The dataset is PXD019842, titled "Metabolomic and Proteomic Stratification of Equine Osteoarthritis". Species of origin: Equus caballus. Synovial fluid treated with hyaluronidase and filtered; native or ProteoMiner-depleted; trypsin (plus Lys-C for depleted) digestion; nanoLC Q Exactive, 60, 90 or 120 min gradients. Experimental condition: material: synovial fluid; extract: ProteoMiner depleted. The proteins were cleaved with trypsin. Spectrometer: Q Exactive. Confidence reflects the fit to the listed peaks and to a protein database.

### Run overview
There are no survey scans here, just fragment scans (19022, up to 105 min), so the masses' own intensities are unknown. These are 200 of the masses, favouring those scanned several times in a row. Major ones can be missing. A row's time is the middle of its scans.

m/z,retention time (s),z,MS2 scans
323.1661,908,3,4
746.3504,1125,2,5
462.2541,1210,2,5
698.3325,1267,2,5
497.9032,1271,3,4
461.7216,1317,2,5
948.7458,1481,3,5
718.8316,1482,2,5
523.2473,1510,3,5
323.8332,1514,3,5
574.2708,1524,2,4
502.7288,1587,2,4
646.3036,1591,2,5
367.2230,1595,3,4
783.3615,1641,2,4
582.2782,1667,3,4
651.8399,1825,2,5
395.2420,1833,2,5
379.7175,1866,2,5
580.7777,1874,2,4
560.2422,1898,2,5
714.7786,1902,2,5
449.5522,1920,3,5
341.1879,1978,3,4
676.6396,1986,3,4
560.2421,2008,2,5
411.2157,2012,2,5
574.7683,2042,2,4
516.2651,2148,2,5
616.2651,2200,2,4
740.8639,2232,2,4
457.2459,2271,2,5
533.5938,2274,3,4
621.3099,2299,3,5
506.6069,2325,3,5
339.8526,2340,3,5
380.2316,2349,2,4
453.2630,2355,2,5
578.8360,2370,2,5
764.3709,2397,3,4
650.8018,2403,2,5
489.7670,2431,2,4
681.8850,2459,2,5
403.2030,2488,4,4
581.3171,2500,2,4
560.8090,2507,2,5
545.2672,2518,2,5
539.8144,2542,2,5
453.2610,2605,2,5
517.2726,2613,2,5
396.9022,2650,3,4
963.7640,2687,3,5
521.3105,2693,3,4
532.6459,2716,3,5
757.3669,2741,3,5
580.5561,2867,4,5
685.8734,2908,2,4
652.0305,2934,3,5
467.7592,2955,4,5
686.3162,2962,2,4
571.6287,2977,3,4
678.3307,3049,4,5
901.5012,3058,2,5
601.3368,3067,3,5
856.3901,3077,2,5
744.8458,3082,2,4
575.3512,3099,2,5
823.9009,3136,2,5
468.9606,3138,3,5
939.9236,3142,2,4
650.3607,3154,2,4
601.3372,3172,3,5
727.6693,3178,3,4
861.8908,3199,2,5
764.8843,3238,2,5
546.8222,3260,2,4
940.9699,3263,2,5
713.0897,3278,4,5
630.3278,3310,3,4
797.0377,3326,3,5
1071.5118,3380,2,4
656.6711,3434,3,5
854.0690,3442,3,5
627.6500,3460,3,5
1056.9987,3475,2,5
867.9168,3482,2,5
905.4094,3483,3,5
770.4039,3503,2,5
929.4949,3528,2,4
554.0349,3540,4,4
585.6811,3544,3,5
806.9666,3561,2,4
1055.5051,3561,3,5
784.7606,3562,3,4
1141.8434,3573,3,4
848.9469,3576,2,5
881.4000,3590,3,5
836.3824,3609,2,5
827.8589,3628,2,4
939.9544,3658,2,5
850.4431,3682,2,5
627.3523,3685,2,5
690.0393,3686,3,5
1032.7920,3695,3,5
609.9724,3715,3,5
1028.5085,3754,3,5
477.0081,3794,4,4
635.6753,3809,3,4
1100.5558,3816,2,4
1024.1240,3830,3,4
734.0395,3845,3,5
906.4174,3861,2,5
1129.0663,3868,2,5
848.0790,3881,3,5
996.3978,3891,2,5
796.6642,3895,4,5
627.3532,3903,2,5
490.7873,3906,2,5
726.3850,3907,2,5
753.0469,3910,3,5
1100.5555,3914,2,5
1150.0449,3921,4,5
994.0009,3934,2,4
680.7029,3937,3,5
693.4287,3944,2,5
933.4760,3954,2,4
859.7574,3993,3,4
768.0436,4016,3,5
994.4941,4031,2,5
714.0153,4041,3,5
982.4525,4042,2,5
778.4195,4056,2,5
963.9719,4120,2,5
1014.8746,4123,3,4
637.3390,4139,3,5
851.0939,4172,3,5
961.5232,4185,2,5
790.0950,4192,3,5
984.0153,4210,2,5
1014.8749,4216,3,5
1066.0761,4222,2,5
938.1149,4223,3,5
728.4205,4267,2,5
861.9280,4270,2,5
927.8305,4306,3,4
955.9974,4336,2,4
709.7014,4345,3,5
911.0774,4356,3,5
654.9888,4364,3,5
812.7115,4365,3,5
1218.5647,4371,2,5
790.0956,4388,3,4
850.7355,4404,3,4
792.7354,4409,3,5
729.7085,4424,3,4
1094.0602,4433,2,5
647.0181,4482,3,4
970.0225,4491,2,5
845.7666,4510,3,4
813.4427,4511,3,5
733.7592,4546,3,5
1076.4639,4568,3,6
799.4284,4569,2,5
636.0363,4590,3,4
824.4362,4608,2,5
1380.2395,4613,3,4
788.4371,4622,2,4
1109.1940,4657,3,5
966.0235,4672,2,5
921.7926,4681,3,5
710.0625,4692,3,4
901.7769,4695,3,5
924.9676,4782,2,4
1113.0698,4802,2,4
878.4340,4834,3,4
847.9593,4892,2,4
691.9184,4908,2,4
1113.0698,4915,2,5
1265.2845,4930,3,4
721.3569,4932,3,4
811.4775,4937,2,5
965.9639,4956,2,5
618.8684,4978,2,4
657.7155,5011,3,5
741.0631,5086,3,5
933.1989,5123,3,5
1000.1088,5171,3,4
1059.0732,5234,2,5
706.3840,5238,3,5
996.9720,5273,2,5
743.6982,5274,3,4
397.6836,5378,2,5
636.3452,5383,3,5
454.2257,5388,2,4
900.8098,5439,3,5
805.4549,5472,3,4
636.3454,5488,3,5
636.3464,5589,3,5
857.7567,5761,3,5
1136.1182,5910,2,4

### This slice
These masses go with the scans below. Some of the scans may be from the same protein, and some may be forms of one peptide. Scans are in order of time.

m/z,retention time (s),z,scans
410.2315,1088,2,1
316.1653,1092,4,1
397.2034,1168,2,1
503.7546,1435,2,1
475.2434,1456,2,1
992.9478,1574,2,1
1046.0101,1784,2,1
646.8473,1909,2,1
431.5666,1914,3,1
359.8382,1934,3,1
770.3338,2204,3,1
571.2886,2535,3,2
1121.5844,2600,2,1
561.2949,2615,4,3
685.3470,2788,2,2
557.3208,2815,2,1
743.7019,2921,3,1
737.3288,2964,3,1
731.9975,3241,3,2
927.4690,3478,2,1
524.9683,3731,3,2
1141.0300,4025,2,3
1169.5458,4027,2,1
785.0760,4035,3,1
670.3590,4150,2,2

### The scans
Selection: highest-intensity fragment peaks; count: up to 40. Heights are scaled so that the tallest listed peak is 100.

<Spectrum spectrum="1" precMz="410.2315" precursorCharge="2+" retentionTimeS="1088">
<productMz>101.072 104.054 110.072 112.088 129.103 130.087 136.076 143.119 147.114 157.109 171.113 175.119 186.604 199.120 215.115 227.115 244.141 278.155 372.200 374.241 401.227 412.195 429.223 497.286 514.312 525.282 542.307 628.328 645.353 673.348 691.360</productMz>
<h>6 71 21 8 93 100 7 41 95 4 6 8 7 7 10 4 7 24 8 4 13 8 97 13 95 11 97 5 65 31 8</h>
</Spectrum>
Peptide call: RSQGLMK 0.99
Matched peaks:
- 101.07: immonium Q
- 104.05: immonium M
- 112.09: immonium R-17
- 129.10: y1-18
- 130.09: y1-17
- 143.12: internal-GL-28
- 147.11: y1
- 171.11: internal-GL
- 215.12: b4^2
- 227.12: b2-17
- 244.14: b2
- 278.16: y2
- 372.20: b3
- 401.23: parent-18^2
- 412.20: b4-17
- 429.22: b4
- 514.31: a5
- 525.28: b5-17
- 542.31: b5
- 645.35: a6
- 673.35: b6

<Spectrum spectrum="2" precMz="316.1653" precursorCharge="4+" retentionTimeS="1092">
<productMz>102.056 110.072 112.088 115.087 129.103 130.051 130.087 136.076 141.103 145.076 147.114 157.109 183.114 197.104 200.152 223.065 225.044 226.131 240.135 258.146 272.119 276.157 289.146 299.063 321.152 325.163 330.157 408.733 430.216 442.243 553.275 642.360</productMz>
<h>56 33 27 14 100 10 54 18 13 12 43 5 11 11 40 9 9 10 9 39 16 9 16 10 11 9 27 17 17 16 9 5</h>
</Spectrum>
Peptide call: RC[Carbamidomethyl]EGRVEVEK 0.99
Matched peaks:
- 102.06: immonium E
- 112.09: immonium R-17
- 129.10: y1-18
- 130.09: y1-17
- 147.11: y1
- 258.15: y2-18
- 276.16: y2
- 289.15: a2
- 321.15: b5-18^2
- 330.16: b5^2
- 408.73: y7^2
- 442.24: internal-EGRV
- 553.28: y9^2

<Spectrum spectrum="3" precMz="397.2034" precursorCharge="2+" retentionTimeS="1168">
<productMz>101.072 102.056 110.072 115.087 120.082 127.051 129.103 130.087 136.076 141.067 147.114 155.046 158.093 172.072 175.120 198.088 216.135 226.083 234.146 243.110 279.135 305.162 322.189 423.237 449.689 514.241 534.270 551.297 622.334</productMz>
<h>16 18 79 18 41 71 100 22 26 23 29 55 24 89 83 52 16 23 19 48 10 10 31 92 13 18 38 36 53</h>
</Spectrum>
Peptide call: GNAQTFR 0.99
Matched peaks:
- 101.07: immonium Q
- 120.08: immonium F
- 155.05: b2-17
- 158.09: y1-17
- 172.07: b2
- 175.12: y1
- 226.08: b3-17
- 243.11: b3
- 305.16: y2-17
- 322.19: y2
- 423.24: y3
- 534.27: y4-17
- 551.30: y4
- 622.33: y5

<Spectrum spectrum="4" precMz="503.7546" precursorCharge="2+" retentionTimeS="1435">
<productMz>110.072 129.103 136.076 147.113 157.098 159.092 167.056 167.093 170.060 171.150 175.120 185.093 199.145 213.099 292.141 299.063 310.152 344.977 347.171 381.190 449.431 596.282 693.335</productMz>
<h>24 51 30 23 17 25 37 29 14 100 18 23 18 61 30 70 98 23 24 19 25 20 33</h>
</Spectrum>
Peptide call: VVDPSQAPH[Carbamidomethyl] 0.90
Matched peaks:
- 110.07: immonium H
- 157.10: internal-PS-28
- 171.15: a2
- 185.09: internal-PS
- 199.15: b2
- 213.10: y1
- 292.14: y2-18
- 310.15: y2
- 347.17: y6^2
- 381.19: y3
- 596.28: y5
- 693.34: y6

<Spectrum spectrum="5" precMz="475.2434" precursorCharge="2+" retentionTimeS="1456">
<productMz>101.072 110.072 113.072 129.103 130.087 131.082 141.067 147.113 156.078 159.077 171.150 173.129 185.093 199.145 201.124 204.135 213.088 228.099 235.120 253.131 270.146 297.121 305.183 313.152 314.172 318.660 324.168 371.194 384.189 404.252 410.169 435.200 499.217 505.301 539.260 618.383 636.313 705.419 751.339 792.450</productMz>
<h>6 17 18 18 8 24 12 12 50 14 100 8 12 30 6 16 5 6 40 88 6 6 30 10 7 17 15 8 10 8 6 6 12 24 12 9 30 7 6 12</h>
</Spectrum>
Against scan 4, this peptide measures about 57.02 Da lighter. The peaks in common include scan 4's b2. Shifted by that mass: that scan's y1 to 156.08, y2 to 253.13, y3 to 324.17, y5 to 539.26, y6 to 636.31.
Peptide call: VVDPSQAPH 0.99
Matched peaks:
- 101.07: immonium Q
- 110.07: immonium H
- 156.08: y1
- 171.15: a2
- 185.09: internal-PS
- 199.15: b2
- 213.09: internal-DP
- 235.12: y2-18
- 253.13: y2
- 313.15: internal-PSQ
- 314.17: b3
- 318.66: y6^2
- 324.17: y3
- 384.19: internal-PSQA
- 435.20: y4-17
- 539.26: y5
- 636.31: y6
- 751.34: y7
Further peaks fit a co-eluting peptide: GTSSITVTGK/2 at m/z 475.76, with y1 147.11, b2 159.08, y2 204.14, y3 305.18, y4 404.25, y5 505.30, y6 618.38, y7 705.42, y8 792.45

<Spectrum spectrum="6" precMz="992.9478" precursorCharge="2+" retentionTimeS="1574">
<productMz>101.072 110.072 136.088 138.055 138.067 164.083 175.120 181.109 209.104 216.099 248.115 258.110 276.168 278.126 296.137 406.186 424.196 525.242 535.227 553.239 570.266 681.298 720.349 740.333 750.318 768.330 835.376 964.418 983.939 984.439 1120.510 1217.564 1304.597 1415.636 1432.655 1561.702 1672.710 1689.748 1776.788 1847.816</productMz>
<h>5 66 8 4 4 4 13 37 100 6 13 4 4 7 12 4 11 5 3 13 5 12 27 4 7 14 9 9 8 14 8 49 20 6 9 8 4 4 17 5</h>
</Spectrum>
Peptide call: HASQEQSPGVEDANC[Carbamidomethyl]VTR 0.99
Matched peaks:
- 101.07: immonium Q
- 110.07: immonium H
- 175.12: y1
- 181.11: a2
- 209.10: b2
- 216.10: internal-SQ
- 258.11: internal-QE
- 276.17: y2
- 278.13: b3-18
- 296.14: b3
- 406.19: b4-18
- 424.20: b4
- 525.24: a5
- 535.23: b5-18
- 553.24: b5
- 681.30: b6
- 720.35: y6
- 740.33: a7
- 750.32: b7-18
- 768.33: b7
- 835.38: y7
- 964.42: y8
- 983.94: parent-18^2
- 984.44: parent-17^2
- 1120.51: y10
- 1217.56: y11
- 1304.60: y12
- 1415.64: y13-17
- 1432.66: y13
- 1561.70: y14
- 1689.75: y15
- 1776.79: y16
- 1847.82: y17

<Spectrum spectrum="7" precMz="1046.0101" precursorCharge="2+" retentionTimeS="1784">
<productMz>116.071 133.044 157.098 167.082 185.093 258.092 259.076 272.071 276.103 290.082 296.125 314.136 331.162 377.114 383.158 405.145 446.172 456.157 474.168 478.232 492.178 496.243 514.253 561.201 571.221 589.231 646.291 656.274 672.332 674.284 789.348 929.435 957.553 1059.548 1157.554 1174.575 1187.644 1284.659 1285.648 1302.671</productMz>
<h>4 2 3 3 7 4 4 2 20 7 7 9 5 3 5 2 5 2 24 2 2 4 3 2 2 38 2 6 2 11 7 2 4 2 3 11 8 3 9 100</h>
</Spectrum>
Peptide call: none found

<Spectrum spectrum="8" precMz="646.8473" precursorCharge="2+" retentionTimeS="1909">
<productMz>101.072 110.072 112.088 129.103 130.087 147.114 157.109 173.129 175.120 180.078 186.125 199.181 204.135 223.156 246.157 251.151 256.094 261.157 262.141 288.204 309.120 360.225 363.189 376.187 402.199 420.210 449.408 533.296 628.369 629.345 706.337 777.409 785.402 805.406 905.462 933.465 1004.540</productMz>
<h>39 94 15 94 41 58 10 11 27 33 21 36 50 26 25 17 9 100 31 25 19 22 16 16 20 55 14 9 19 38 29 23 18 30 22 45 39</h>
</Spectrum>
Peptide call: RPYMASVQVGGK 0.99
Matched peaks:
- 101.07: immonium Q
- 112.09: immonium R-17
- 129.10: y1-18
- 130.09: y1-17
- 147.11: y1
- 186.13: y2-18
- 204.14: y2
- 261.16: y3
- 360.23: y4
- 706.34: b6
- 777.41: a7
- 805.41: b7
- 933.47: b8

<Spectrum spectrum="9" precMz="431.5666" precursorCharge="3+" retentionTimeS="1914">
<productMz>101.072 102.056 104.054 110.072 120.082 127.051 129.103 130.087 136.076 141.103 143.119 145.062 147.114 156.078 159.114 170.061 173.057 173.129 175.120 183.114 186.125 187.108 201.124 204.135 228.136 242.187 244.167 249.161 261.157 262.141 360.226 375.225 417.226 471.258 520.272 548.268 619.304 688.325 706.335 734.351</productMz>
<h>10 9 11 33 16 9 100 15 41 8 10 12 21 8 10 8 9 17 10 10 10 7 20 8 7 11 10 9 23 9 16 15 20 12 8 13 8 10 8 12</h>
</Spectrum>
The same neutral mass as scan 8, at another charge and at about the same time. The peaks in common include that scan's b6, y1, y2, y3 and y4.
Peptide call: RPYMASVQVGGK 0.99
Matched peaks:
- 101.07: immonium Q
- 104.05: immonium M
- 129.10: y1-18
- 130.09: y1-17
- 136.08: immonium Y
- 147.11: y1
- 186.13: y2-18
- 187.11: y2-17
- 204.14: y2
- 261.16: y3
- 360.23: y4
- 417.23: b3
- 471.26: y5-17
- 520.27: y10^2
- 548.27: b4
- 619.30: b5
- 688.33: b6-18
- 706.34: b6

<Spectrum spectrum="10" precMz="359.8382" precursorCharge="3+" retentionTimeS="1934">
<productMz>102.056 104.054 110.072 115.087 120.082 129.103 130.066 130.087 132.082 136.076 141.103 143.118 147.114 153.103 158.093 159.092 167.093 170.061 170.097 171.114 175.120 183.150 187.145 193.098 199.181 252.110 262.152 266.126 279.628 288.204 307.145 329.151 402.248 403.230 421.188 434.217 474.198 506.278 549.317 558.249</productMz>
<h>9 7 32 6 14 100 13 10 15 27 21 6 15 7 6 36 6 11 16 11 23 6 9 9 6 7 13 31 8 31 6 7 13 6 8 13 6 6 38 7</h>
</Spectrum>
Peptide call: LWGYHNC[Carbamidomethyl]K 0.98
Matched peaks:
- 110.07: immonium H
- 129.10: y1-18
- 130.09: y1-17
- 136.08: immonium Y
- 147.11: y1
- 159.09: immonium W
- 279.63: y4^2
- 307.15: y2
- 421.19: y3
- 474.20: y7-17^2
- 558.25: y4

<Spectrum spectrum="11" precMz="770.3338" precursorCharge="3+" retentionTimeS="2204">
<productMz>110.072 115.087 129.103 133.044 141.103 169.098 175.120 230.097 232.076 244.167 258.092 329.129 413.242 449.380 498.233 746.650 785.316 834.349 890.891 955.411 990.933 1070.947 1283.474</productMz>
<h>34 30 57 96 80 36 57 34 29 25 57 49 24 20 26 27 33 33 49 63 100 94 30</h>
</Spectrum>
Peptide call: APC[Carbamidomethyl]AELVREPGC[Carbamidomethyl]GC[Carbamidomethyl]C[Carbamidomethyl]SVC[Carbamidomethyl]AR 0.90
Matched peaks:
- 133.04: immonium C(cam)
- 141.10: a2
- 169.10: b2
- 175.12: y1
- 230.10: internal-PC[Carbamidomethyl]-28
- 232.08: internal-C[Carbamidomethyl]A
- 258.09: internal-PC[Carbamidomethyl]
- 329.13: b3
- 413.24: internal-AELV
- 746.65: y19^3
- 834.35: y14^2
- 890.89: y15^2
- 955.41: y16^2
- 990.93: y17^2
- 1070.95: y18^2
- 1283.47: y11

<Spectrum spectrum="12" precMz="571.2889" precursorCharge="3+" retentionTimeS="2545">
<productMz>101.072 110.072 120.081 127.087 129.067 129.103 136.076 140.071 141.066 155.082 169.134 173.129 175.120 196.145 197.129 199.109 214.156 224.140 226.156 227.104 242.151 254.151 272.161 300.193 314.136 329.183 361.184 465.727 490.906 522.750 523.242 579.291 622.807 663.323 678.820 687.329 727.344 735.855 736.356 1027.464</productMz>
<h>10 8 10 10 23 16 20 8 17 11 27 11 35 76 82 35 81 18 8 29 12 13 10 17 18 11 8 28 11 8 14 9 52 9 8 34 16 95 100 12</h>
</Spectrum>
Peptide call: QLPESLNSYYRGER 0.99
Matched peaks:
- 101.07: a1
- 136.08: immonium Y
- 175.12: y1
- 199.11: internal-PE-28
- 214.16: a2
- 224.14: b2-18
- 227.10: internal-PE
- 242.15: b2
- 314.14: internal-PES
- 361.18: y3
- 465.73: y7^2
- 490.91: y12^3
- 522.75: y8^2
- 579.29: y9^2
- 622.81: y10^2
- 663.32: y5-17
- 678.82: y11-17^2
- 687.33: y11^2
- 727.34: y12-17^2
- 735.86: y12^2
- 736.36: y12^2 iso1
- 1027.46: y8-17

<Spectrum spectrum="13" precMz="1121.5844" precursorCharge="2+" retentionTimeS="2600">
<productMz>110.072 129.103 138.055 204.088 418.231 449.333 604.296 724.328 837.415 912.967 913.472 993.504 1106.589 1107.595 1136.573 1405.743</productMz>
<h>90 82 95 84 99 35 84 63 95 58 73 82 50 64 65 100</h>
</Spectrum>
Peptide call: KAEEEHLGVLGPQLHADVGDK 0.90
Matched peaks:
- 110.07: immonium H
- 129.10: y1-18
- 418.23: y4
- 604.30: y6
- 724.33: b6
- 837.42: b7
- 912.97: b17^2
- 913.47: b17^2 iso1
- 993.50: b9
- 1106.59: b10
- 1107.60: b10 iso1
- 1136.57: y11
- 1405.74: y14

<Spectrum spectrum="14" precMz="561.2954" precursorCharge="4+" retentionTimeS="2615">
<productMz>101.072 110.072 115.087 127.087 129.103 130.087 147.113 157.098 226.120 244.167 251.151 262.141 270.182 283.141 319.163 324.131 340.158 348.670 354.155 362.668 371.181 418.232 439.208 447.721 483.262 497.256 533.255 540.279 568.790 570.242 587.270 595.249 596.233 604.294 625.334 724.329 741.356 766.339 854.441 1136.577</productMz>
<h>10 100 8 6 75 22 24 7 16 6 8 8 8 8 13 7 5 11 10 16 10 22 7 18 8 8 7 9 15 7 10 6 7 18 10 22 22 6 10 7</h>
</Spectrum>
The same neutral mass as scan 13, at another charge and at about the same time. Recurring here: that scan's b6, y4, y6 and y11.
Peptide call: KAEEEHLGVLGPQLHADVGDK 0.99
Matched peaks:
- 101.07: immonium Q
- 110.07: immonium H
- 129.10: y1-18
- 130.09: y1-17
- 147.11: y1
- 157.10: internal-GV
- 226.12: internal-PQ
- 251.15: internal-HL
- 262.14: y2
- 270.18: internal-LGV
- 283.14: internal-GPQ
- 319.16: y3
- 324.13: internal-HAD
- 354.16: b6-17^2
- 362.67: b6^2
- 371.18: y7^2
- 418.23: y4
- 439.21: b8-17^2
- 447.72: b8^2
- 497.26: b9^2
- 533.26: y5
- 540.28: y10^2
- 568.79: y11^2
- 570.24: b5-17
- 587.27: b5
- 604.29: y6
- 625.33: y12^2
- 724.33: b6
- 741.36: y7
- 854.44: y8
- 1136.58: y11

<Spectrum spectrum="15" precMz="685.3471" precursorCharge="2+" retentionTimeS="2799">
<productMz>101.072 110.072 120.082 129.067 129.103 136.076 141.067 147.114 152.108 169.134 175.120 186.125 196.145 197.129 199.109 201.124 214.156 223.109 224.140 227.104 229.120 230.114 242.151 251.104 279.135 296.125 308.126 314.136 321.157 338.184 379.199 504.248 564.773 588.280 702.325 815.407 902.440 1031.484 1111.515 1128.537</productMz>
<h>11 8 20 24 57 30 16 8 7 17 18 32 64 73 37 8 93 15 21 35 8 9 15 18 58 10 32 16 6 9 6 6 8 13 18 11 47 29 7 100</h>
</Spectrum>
Compared with scan 12, this peptide measures about 342.17 Da lighter. Shared peaks include scan 12's b2 and y1. Moved by the same mass, divided by the ion's charge: that scan's y12^2 to 564.77 (y9^2 here).
Peptide call: QLPESLNSYYR 0.99
Matched peaks:
- 101.07: a1
- 136.08: immonium Y
- 175.12: y1
- 199.11: internal-PE-28
- 201.12: internal-SL
- 214.16: a2
- 223.11: internal-SY-28
- 224.14: b2-18
- 227.10: internal-PE
- 242.15: b2
- 251.10: internal-SY
- 296.13: internal-PES-18
- 314.14: internal-PES
- 321.16: y2-17
- 338.18: y2
- 564.77: y9^2
- 588.28: y4
- 702.33: y5
- 815.41: y6
- 902.44: y7
- 1031.48: y8
- 1111.52: y9-17
- 1128.54: y9

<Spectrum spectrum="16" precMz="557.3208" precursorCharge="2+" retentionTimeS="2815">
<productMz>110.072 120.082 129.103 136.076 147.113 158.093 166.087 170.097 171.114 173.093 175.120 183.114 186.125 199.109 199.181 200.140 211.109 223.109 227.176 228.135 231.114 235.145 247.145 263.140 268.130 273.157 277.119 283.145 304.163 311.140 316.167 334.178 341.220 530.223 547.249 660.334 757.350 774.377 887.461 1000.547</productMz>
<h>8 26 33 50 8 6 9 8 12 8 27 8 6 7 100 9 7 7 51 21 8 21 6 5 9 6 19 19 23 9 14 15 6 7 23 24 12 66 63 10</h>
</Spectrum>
Peptide call: IINLINEER 0.99
Matched peaks:
- 158.09: y1-17
- 175.12: y1
- 199.18: a2
- 200.14: internal-IN-28
- 227.18: b2
- 228.14: internal-IN
- 304.16: y2
- 341.22: b3
- 530.22: y4-17
- 547.25: y4
- 660.33: y5
- 887.46: y7
- 1000.55: y8

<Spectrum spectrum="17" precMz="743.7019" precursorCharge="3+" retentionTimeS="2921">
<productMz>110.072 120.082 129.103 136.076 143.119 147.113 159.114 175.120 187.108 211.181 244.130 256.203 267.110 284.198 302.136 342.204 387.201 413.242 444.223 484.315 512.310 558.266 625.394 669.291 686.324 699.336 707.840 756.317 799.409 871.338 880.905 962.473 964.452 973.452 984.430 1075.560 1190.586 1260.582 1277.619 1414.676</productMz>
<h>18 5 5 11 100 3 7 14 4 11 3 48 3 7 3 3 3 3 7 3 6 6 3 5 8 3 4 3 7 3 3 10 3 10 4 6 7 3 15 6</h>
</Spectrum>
Peptide call: [Carbamidomethyl]-LISVDTEHSDIYLQNGPDR 0.70
Matched peaks:
- 110.07: immonium H
- 136.08: immonium Y
- 143.12: a1
- 159.11: internal-SV-28
- 175.12: y1
- 187.11: internal-SV
- 256.20: a2
- 267.11: internal-EH
- 284.20: b2
- 302.14: internal-SVD
- 387.20: y3
- 444.22: y4
- 558.27: y5
- 686.32: y6
- 699.34: y12-17^2
- 707.84: y12^2
- 799.41: y7
- 962.47: y8
- 964.45: y17-18^2
- 973.45: y17^2
- 1075.56: y9
- 1190.59: y10
- 1260.58: y11-17
- 1277.62: y11
- 1414.68: y12

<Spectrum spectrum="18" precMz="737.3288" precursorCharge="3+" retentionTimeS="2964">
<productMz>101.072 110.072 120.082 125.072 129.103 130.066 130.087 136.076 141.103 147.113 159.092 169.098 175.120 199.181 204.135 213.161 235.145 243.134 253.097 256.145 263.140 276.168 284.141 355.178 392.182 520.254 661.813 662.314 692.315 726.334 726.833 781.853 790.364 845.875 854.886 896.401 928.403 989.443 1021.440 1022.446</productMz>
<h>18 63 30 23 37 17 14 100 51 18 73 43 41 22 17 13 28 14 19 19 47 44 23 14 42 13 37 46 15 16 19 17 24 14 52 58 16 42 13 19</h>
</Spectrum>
Peptide call: APWM[Oxidation]EQEGPEYWERETR 0.99
Matched peaks:
- 101.07: immonium Q
- 136.08: immonium Y
- 141.10: a2
- 159.09: immonium W
- 169.10: b2
- 175.12: y1
- 256.15: internal-PW-28
- 276.17: y2
- 284.14: internal-PW
- 355.18: b3
- 520.25: y7^2
- 661.81: y10^2
- 662.31: y10^2 iso1
- 726.33: y11^2
- 726.83: y11^2 iso1
- 781.85: y12-17^2
- 790.36: y12^2
- 845.88: y13-18^2
- 854.89: y13^2
- 896.40: y14-64^2
- 928.40: y14^2
- 989.44: y15-64^2
- 1021.44: y15^2

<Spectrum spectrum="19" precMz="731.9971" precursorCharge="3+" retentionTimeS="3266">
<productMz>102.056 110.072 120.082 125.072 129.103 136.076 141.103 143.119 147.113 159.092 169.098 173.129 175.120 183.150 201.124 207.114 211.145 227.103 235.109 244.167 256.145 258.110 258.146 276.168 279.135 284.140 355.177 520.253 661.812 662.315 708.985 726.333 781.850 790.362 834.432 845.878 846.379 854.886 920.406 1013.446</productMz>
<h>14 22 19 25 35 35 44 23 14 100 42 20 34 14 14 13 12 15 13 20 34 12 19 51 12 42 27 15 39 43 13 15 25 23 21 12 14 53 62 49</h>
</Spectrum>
Relative to scan 18, the neutral mass is about 16.00 Da lighter. The peaks in common include scan 18's b3, y1, y2, y7^2, y10^2, y11^2, y12^2 and y13^2. Shifted by that mass, divided by the ion's charge: scan 18's y14^2 to 920.41, y15^2 to 1013.45.
Peptide call: APWMEQEGPEYWERETR 0.99
Matched peaks:
- 102.06: immonium E
- 136.08: immonium Y
- 141.10: a2
- 159.09: immonium W
- 169.10: b2
- 175.12: y1
- 227.10: internal-PE
- 256.15: internal-PW-28
- 258.11: internal-EQ
- 276.17: y2
- 284.14: internal-PW
- 355.18: b3
- 520.25: y7^2
- 661.81: y10^2
- 662.32: y10^2 iso1
- 726.33: y11^2
- 781.85: y12-17^2
- 790.36: y12^2
- 845.88: y13-18^2
- 846.38: y13-17^2
- 854.89: y13^2
- 920.41: y14^2
- 1013.45: y15^2

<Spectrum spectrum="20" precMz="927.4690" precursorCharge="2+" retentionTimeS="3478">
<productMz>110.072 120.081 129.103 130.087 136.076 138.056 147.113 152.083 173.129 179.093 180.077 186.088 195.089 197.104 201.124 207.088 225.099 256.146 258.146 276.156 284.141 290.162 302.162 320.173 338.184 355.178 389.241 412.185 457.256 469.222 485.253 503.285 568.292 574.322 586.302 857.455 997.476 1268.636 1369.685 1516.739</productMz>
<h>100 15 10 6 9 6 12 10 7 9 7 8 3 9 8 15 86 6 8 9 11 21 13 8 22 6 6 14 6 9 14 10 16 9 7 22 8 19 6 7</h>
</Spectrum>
Peptide call: HSIFTPEANPWANLEK 0.99
Matched peaks:
- 110.07: immonium H
- 120.08: immonium F
- 129.10: y1-18
- 130.09: y1-17
- 147.11: y1
- 173.13: internal-SI-28
- 186.09: internal-AN
- 197.10: a2
- 201.12: internal-SI
- 207.09: b2-18
- 225.10: b2
- 256.15: internal-PW-28
- 258.15: y2-18
- 276.16: y2
- 284.14: internal-PW
- 320.17: b3-18
- 338.18: b3
- 355.18: internal-PWA
- 389.24: y3
- 412.19: internal-PEAN
- 457.26: a4
- 469.22: internal-ANPW
- 485.25: b4
- 503.29: y4
- 568.29: b5-18
- 574.32: y5
- 586.30: b5
- 857.46: y7
- 997.48: b9
- 1268.64: y11
- 1369.69: y12
- 1516.74: y13

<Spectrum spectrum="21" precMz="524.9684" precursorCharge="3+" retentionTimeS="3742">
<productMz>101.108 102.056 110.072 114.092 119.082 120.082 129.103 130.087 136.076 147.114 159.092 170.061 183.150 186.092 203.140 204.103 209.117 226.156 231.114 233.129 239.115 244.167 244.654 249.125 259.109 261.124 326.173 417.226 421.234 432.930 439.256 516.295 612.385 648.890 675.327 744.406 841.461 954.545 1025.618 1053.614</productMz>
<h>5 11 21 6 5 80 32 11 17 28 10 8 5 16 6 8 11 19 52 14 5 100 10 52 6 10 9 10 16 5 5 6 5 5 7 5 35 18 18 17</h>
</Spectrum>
Peptide call: EFPYRVPLDLVPK 0.90
Matched peaks:
- 101.11: immonium K
- 102.06: a1
- 120.08: immonium F
- 129.10: y1-18
- 130.09: y1-17
- 136.08: immonium Y
- 147.11: y1
- 226.16: y2-18
- 233.13: internal-PY-28
- 244.17: y2
- 249.13: a2
- 259.11: b2-18
- 261.12: internal-PY
- 326.17: internal-PLD
- 417.23: internal-PYR
- 432.93: y11^3
- 439.26: internal-PLDL
- 516.30: internal-PYRV
- 648.89: y11^2
- 675.33: b5-18

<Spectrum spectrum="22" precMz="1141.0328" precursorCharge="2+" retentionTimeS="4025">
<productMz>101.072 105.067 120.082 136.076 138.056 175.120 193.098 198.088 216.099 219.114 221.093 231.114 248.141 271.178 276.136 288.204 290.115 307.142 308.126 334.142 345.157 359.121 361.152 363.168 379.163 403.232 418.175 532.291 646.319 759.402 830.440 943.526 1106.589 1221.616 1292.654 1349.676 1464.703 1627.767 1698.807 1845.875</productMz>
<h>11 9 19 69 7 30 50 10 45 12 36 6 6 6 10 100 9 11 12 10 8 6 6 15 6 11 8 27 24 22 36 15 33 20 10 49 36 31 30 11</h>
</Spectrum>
Peptide call: GYSQFAYDGADYIALNEDLR 0.99
Matched peaks:
- 101.07: immonium Q
- 120.08: immonium F
- 136.08: immonium Y
- 175.12: y1
- 193.10: a2
- 198.09: internal-SQ-18
- 216.10: internal-SQ
- 219.11: internal-FA
- 221.09: b2
- 248.14: internal-QF-28
- 271.18: y2-17
- 276.14: internal-QF
- 288.20: y2
- 290.12: b3-18
- 308.13: b3
- 345.16: internal-SQF-18
- 359.12: internal-NED
- 361.15: internal-YSQ-18
- 363.17: internal-SQF
- 379.16: internal-YSQ
- 403.23: y3
- 418.18: b4-18
- 646.32: y5
- 759.40: y6
- 830.44: y7
- 943.53: y8
- 1106.59: y9
- 1221.62: y10
- 1292.65: y11
- 1349.68: y12
- 1464.70: y13
- 1627.77: y14
- 1698.81: y15
- 1845.88: y16

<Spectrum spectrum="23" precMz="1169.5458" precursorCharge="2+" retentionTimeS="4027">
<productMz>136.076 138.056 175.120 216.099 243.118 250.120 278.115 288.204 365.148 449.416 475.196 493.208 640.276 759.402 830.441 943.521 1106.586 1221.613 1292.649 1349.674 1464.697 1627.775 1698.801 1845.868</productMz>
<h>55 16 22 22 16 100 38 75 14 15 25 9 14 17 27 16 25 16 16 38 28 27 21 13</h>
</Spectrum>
Relative to scan 22, the neutral mass is about 57.03 Da heavier. Recurring here: that scan's y9, y10, y11, y12, y13, y14, y15 and y16. Moved by the same mass: scan 22's b2 to 278.12, b3 to 365.15.
Peptide call: [Carbamidomethyl]-GYSQFAYDGADYIALNEDLR 0.70
Matched peaks:
- 136.08: immonium Y
- 175.12: y1
- 216.10: internal-SQ
- 250.12: a2
- 278.12: b2
- 288.20: y2
- 365.15: b3
- 475.20: b4-18
- 493.21: b4
- 640.28: b5
- 759.40: y6
- 830.44: y7
- 943.52: y8
- 1106.59: y9
- 1221.61: y10
- 1292.65: y11
- 1349.67: y12
- 1464.70: y13
- 1627.78: y14
- 1698.80: y15
- 1845.87: y16

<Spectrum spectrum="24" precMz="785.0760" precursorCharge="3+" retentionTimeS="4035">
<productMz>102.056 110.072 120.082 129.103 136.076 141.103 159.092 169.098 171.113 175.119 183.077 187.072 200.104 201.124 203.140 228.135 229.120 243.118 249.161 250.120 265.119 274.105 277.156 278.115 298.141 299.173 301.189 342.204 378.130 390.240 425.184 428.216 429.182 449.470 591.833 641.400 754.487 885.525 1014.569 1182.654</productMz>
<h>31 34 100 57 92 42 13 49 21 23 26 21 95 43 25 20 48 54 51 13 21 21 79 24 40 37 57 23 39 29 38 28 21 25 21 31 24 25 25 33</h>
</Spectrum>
Peptide call: AQVEIVTDGEEPAEMIQVLGPK 0.90
Matched peaks:
- 102.06: immonium E
- 129.10: y1-18
- 183.08: b2-17
- 200.10: b2
- 274.11: internal-TDG
- 298.14: internal-EPA
- 299.17: b3
- 301.19: y3
- 342.20: internal-VEI
- 428.22: b4
- 429.18: internal-PAEM
- 591.83: y11^2
- 641.40: y6
- 754.49: y7
- 885.53: y8
- 1014.57: y9
- 1182.65: y11

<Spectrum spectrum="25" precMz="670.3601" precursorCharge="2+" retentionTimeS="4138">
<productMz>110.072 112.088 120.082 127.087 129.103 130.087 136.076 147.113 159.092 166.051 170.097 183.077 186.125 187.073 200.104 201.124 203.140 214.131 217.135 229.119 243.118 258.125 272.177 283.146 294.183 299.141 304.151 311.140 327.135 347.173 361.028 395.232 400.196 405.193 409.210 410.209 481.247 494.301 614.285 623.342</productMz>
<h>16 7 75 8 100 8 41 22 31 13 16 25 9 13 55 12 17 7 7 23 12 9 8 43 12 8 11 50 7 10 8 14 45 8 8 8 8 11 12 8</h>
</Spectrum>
Peptide call: AQFAWIEVTFK 0.99
Matched peaks:
- 120.08: immonium F
- 129.10: y1-18
- 130.09: y1-17
- 147.11: y1
- 159.09: immonium W
- 183.08: b2-17
- 200.10: b2
- 294.18: y2
- 347.17: b3
- 395.23: y3
- 400.20: b4-18
- 405.19: internal-FAW
- 494.30: y4
- 623.34: y5

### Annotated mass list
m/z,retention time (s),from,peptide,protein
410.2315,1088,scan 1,RSQGLMK,ITIH4
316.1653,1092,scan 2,RC[Carbamidomethyl]EGRVEVEK,CD5L
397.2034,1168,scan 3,GNAQTFR,Ig-like domain-containing protein (A0A3Q2HJE2)
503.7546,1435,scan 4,VVDPSQAPH[Carbamidomethyl],SERPINA3
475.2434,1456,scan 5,VVDPSQAPH,SERPINA3
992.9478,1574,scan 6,HASQEQSPGVEDANC[Carbamidomethyl]VTR,Ceruloplasmin (F6PQ46)
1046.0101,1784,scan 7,unlabelled,-
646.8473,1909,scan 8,RPYMASVQVGGK,Complement factor D (A0A3Q2LBP6)
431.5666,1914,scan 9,RPYMASVQVGGK,Complement factor D (A0A3Q2LBP6)
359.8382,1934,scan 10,LWGYHNC[Carbamidomethyl]K,CD5L
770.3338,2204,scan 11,APC[Carbamidomethyl]AELVREPGC[Carbamidomethyl]GC[Carbamidomethyl]C[Carbamidomethyl]SVC[Carbamidomethyl]AR,IGFBP2
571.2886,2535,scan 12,QLPESLNSYYRGER,Ceruloplasmin (F6PQ46)
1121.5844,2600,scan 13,KAEEEHLGVLGPQLHADVGDK,Ceruloplasmin (F6PQ46)
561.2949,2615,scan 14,KAEEEHLGVLGPQLHADVGDK,Ceruloplasmin (F6PQ46)
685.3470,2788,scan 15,QLPESLNSYYR,Ceruloplasmin (F6PQ46)
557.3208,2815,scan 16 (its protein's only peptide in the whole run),IINLINEER,NME8 (rests on one peptide)
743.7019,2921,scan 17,[Carbamidomethyl]-LISVDTEHSDIYLQNGPDR (uncertain),"Ceruloplasmin (F6PQ46), if the peptide is right"
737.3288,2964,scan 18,APWM[Oxidation]EQEGPEYWERETR,Ig-like domain-containing protein (A0A3Q2HJE2)
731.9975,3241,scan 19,APWMEQEGPEYWERETR,Ig-like domain-containing protein (A0A3Q2HJE2)
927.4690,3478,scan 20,HSIFTPEANPWANLEK,PLG
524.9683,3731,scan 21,EFPYRVPLDLVPK,Complement C5 (A0A9L0RMF3)
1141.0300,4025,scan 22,GYSQFAYDGADYIALNEDLR,a variant or close relative of Ig-like domain-containing protein (A0A3Q2HJE2)
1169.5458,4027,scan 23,[Carbamidomethyl]-GYSQFAYDGADYIALNEDLR (uncertain),"a variant or close relative of Ig-like domain-containing protein (A0A3Q2HJE2), if the peptide is right"
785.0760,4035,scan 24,AQVEIVTDGEEPAEMIQVLGPK,CAPG
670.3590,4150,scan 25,AQFAWIEVTFK,ITIH4

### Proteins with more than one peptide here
- Scans 1 and 25: 2 peptides of Inter-alpha-trypsin inhibitor heavy chain 4 (ITIH4, A0A3Q2H3F6). These scans cover residues 806-812 and 832-842 of its 984 residues.
- Scans 2 and 10: 2 peptides of CD5 molecule like (CD5L, A0A9L0TP99). These scans cover residues 74-83 and 363-370 of its 389 residues.
- Scans 3, 18, 19 and 22: 3 peptides of Ig-like domain-containing protein (A0A3Q2HJE2) or of its close relatives. Scan 23 may belong here too.
- Scans 6, 12, 13, 14 and 15: 4 peptides of Ceruloplasmin (CP, F6PQ46). These scans cover residues 159-176, 719-732 and 799-819 of its 1066 residues. Scan 17 may belong here too.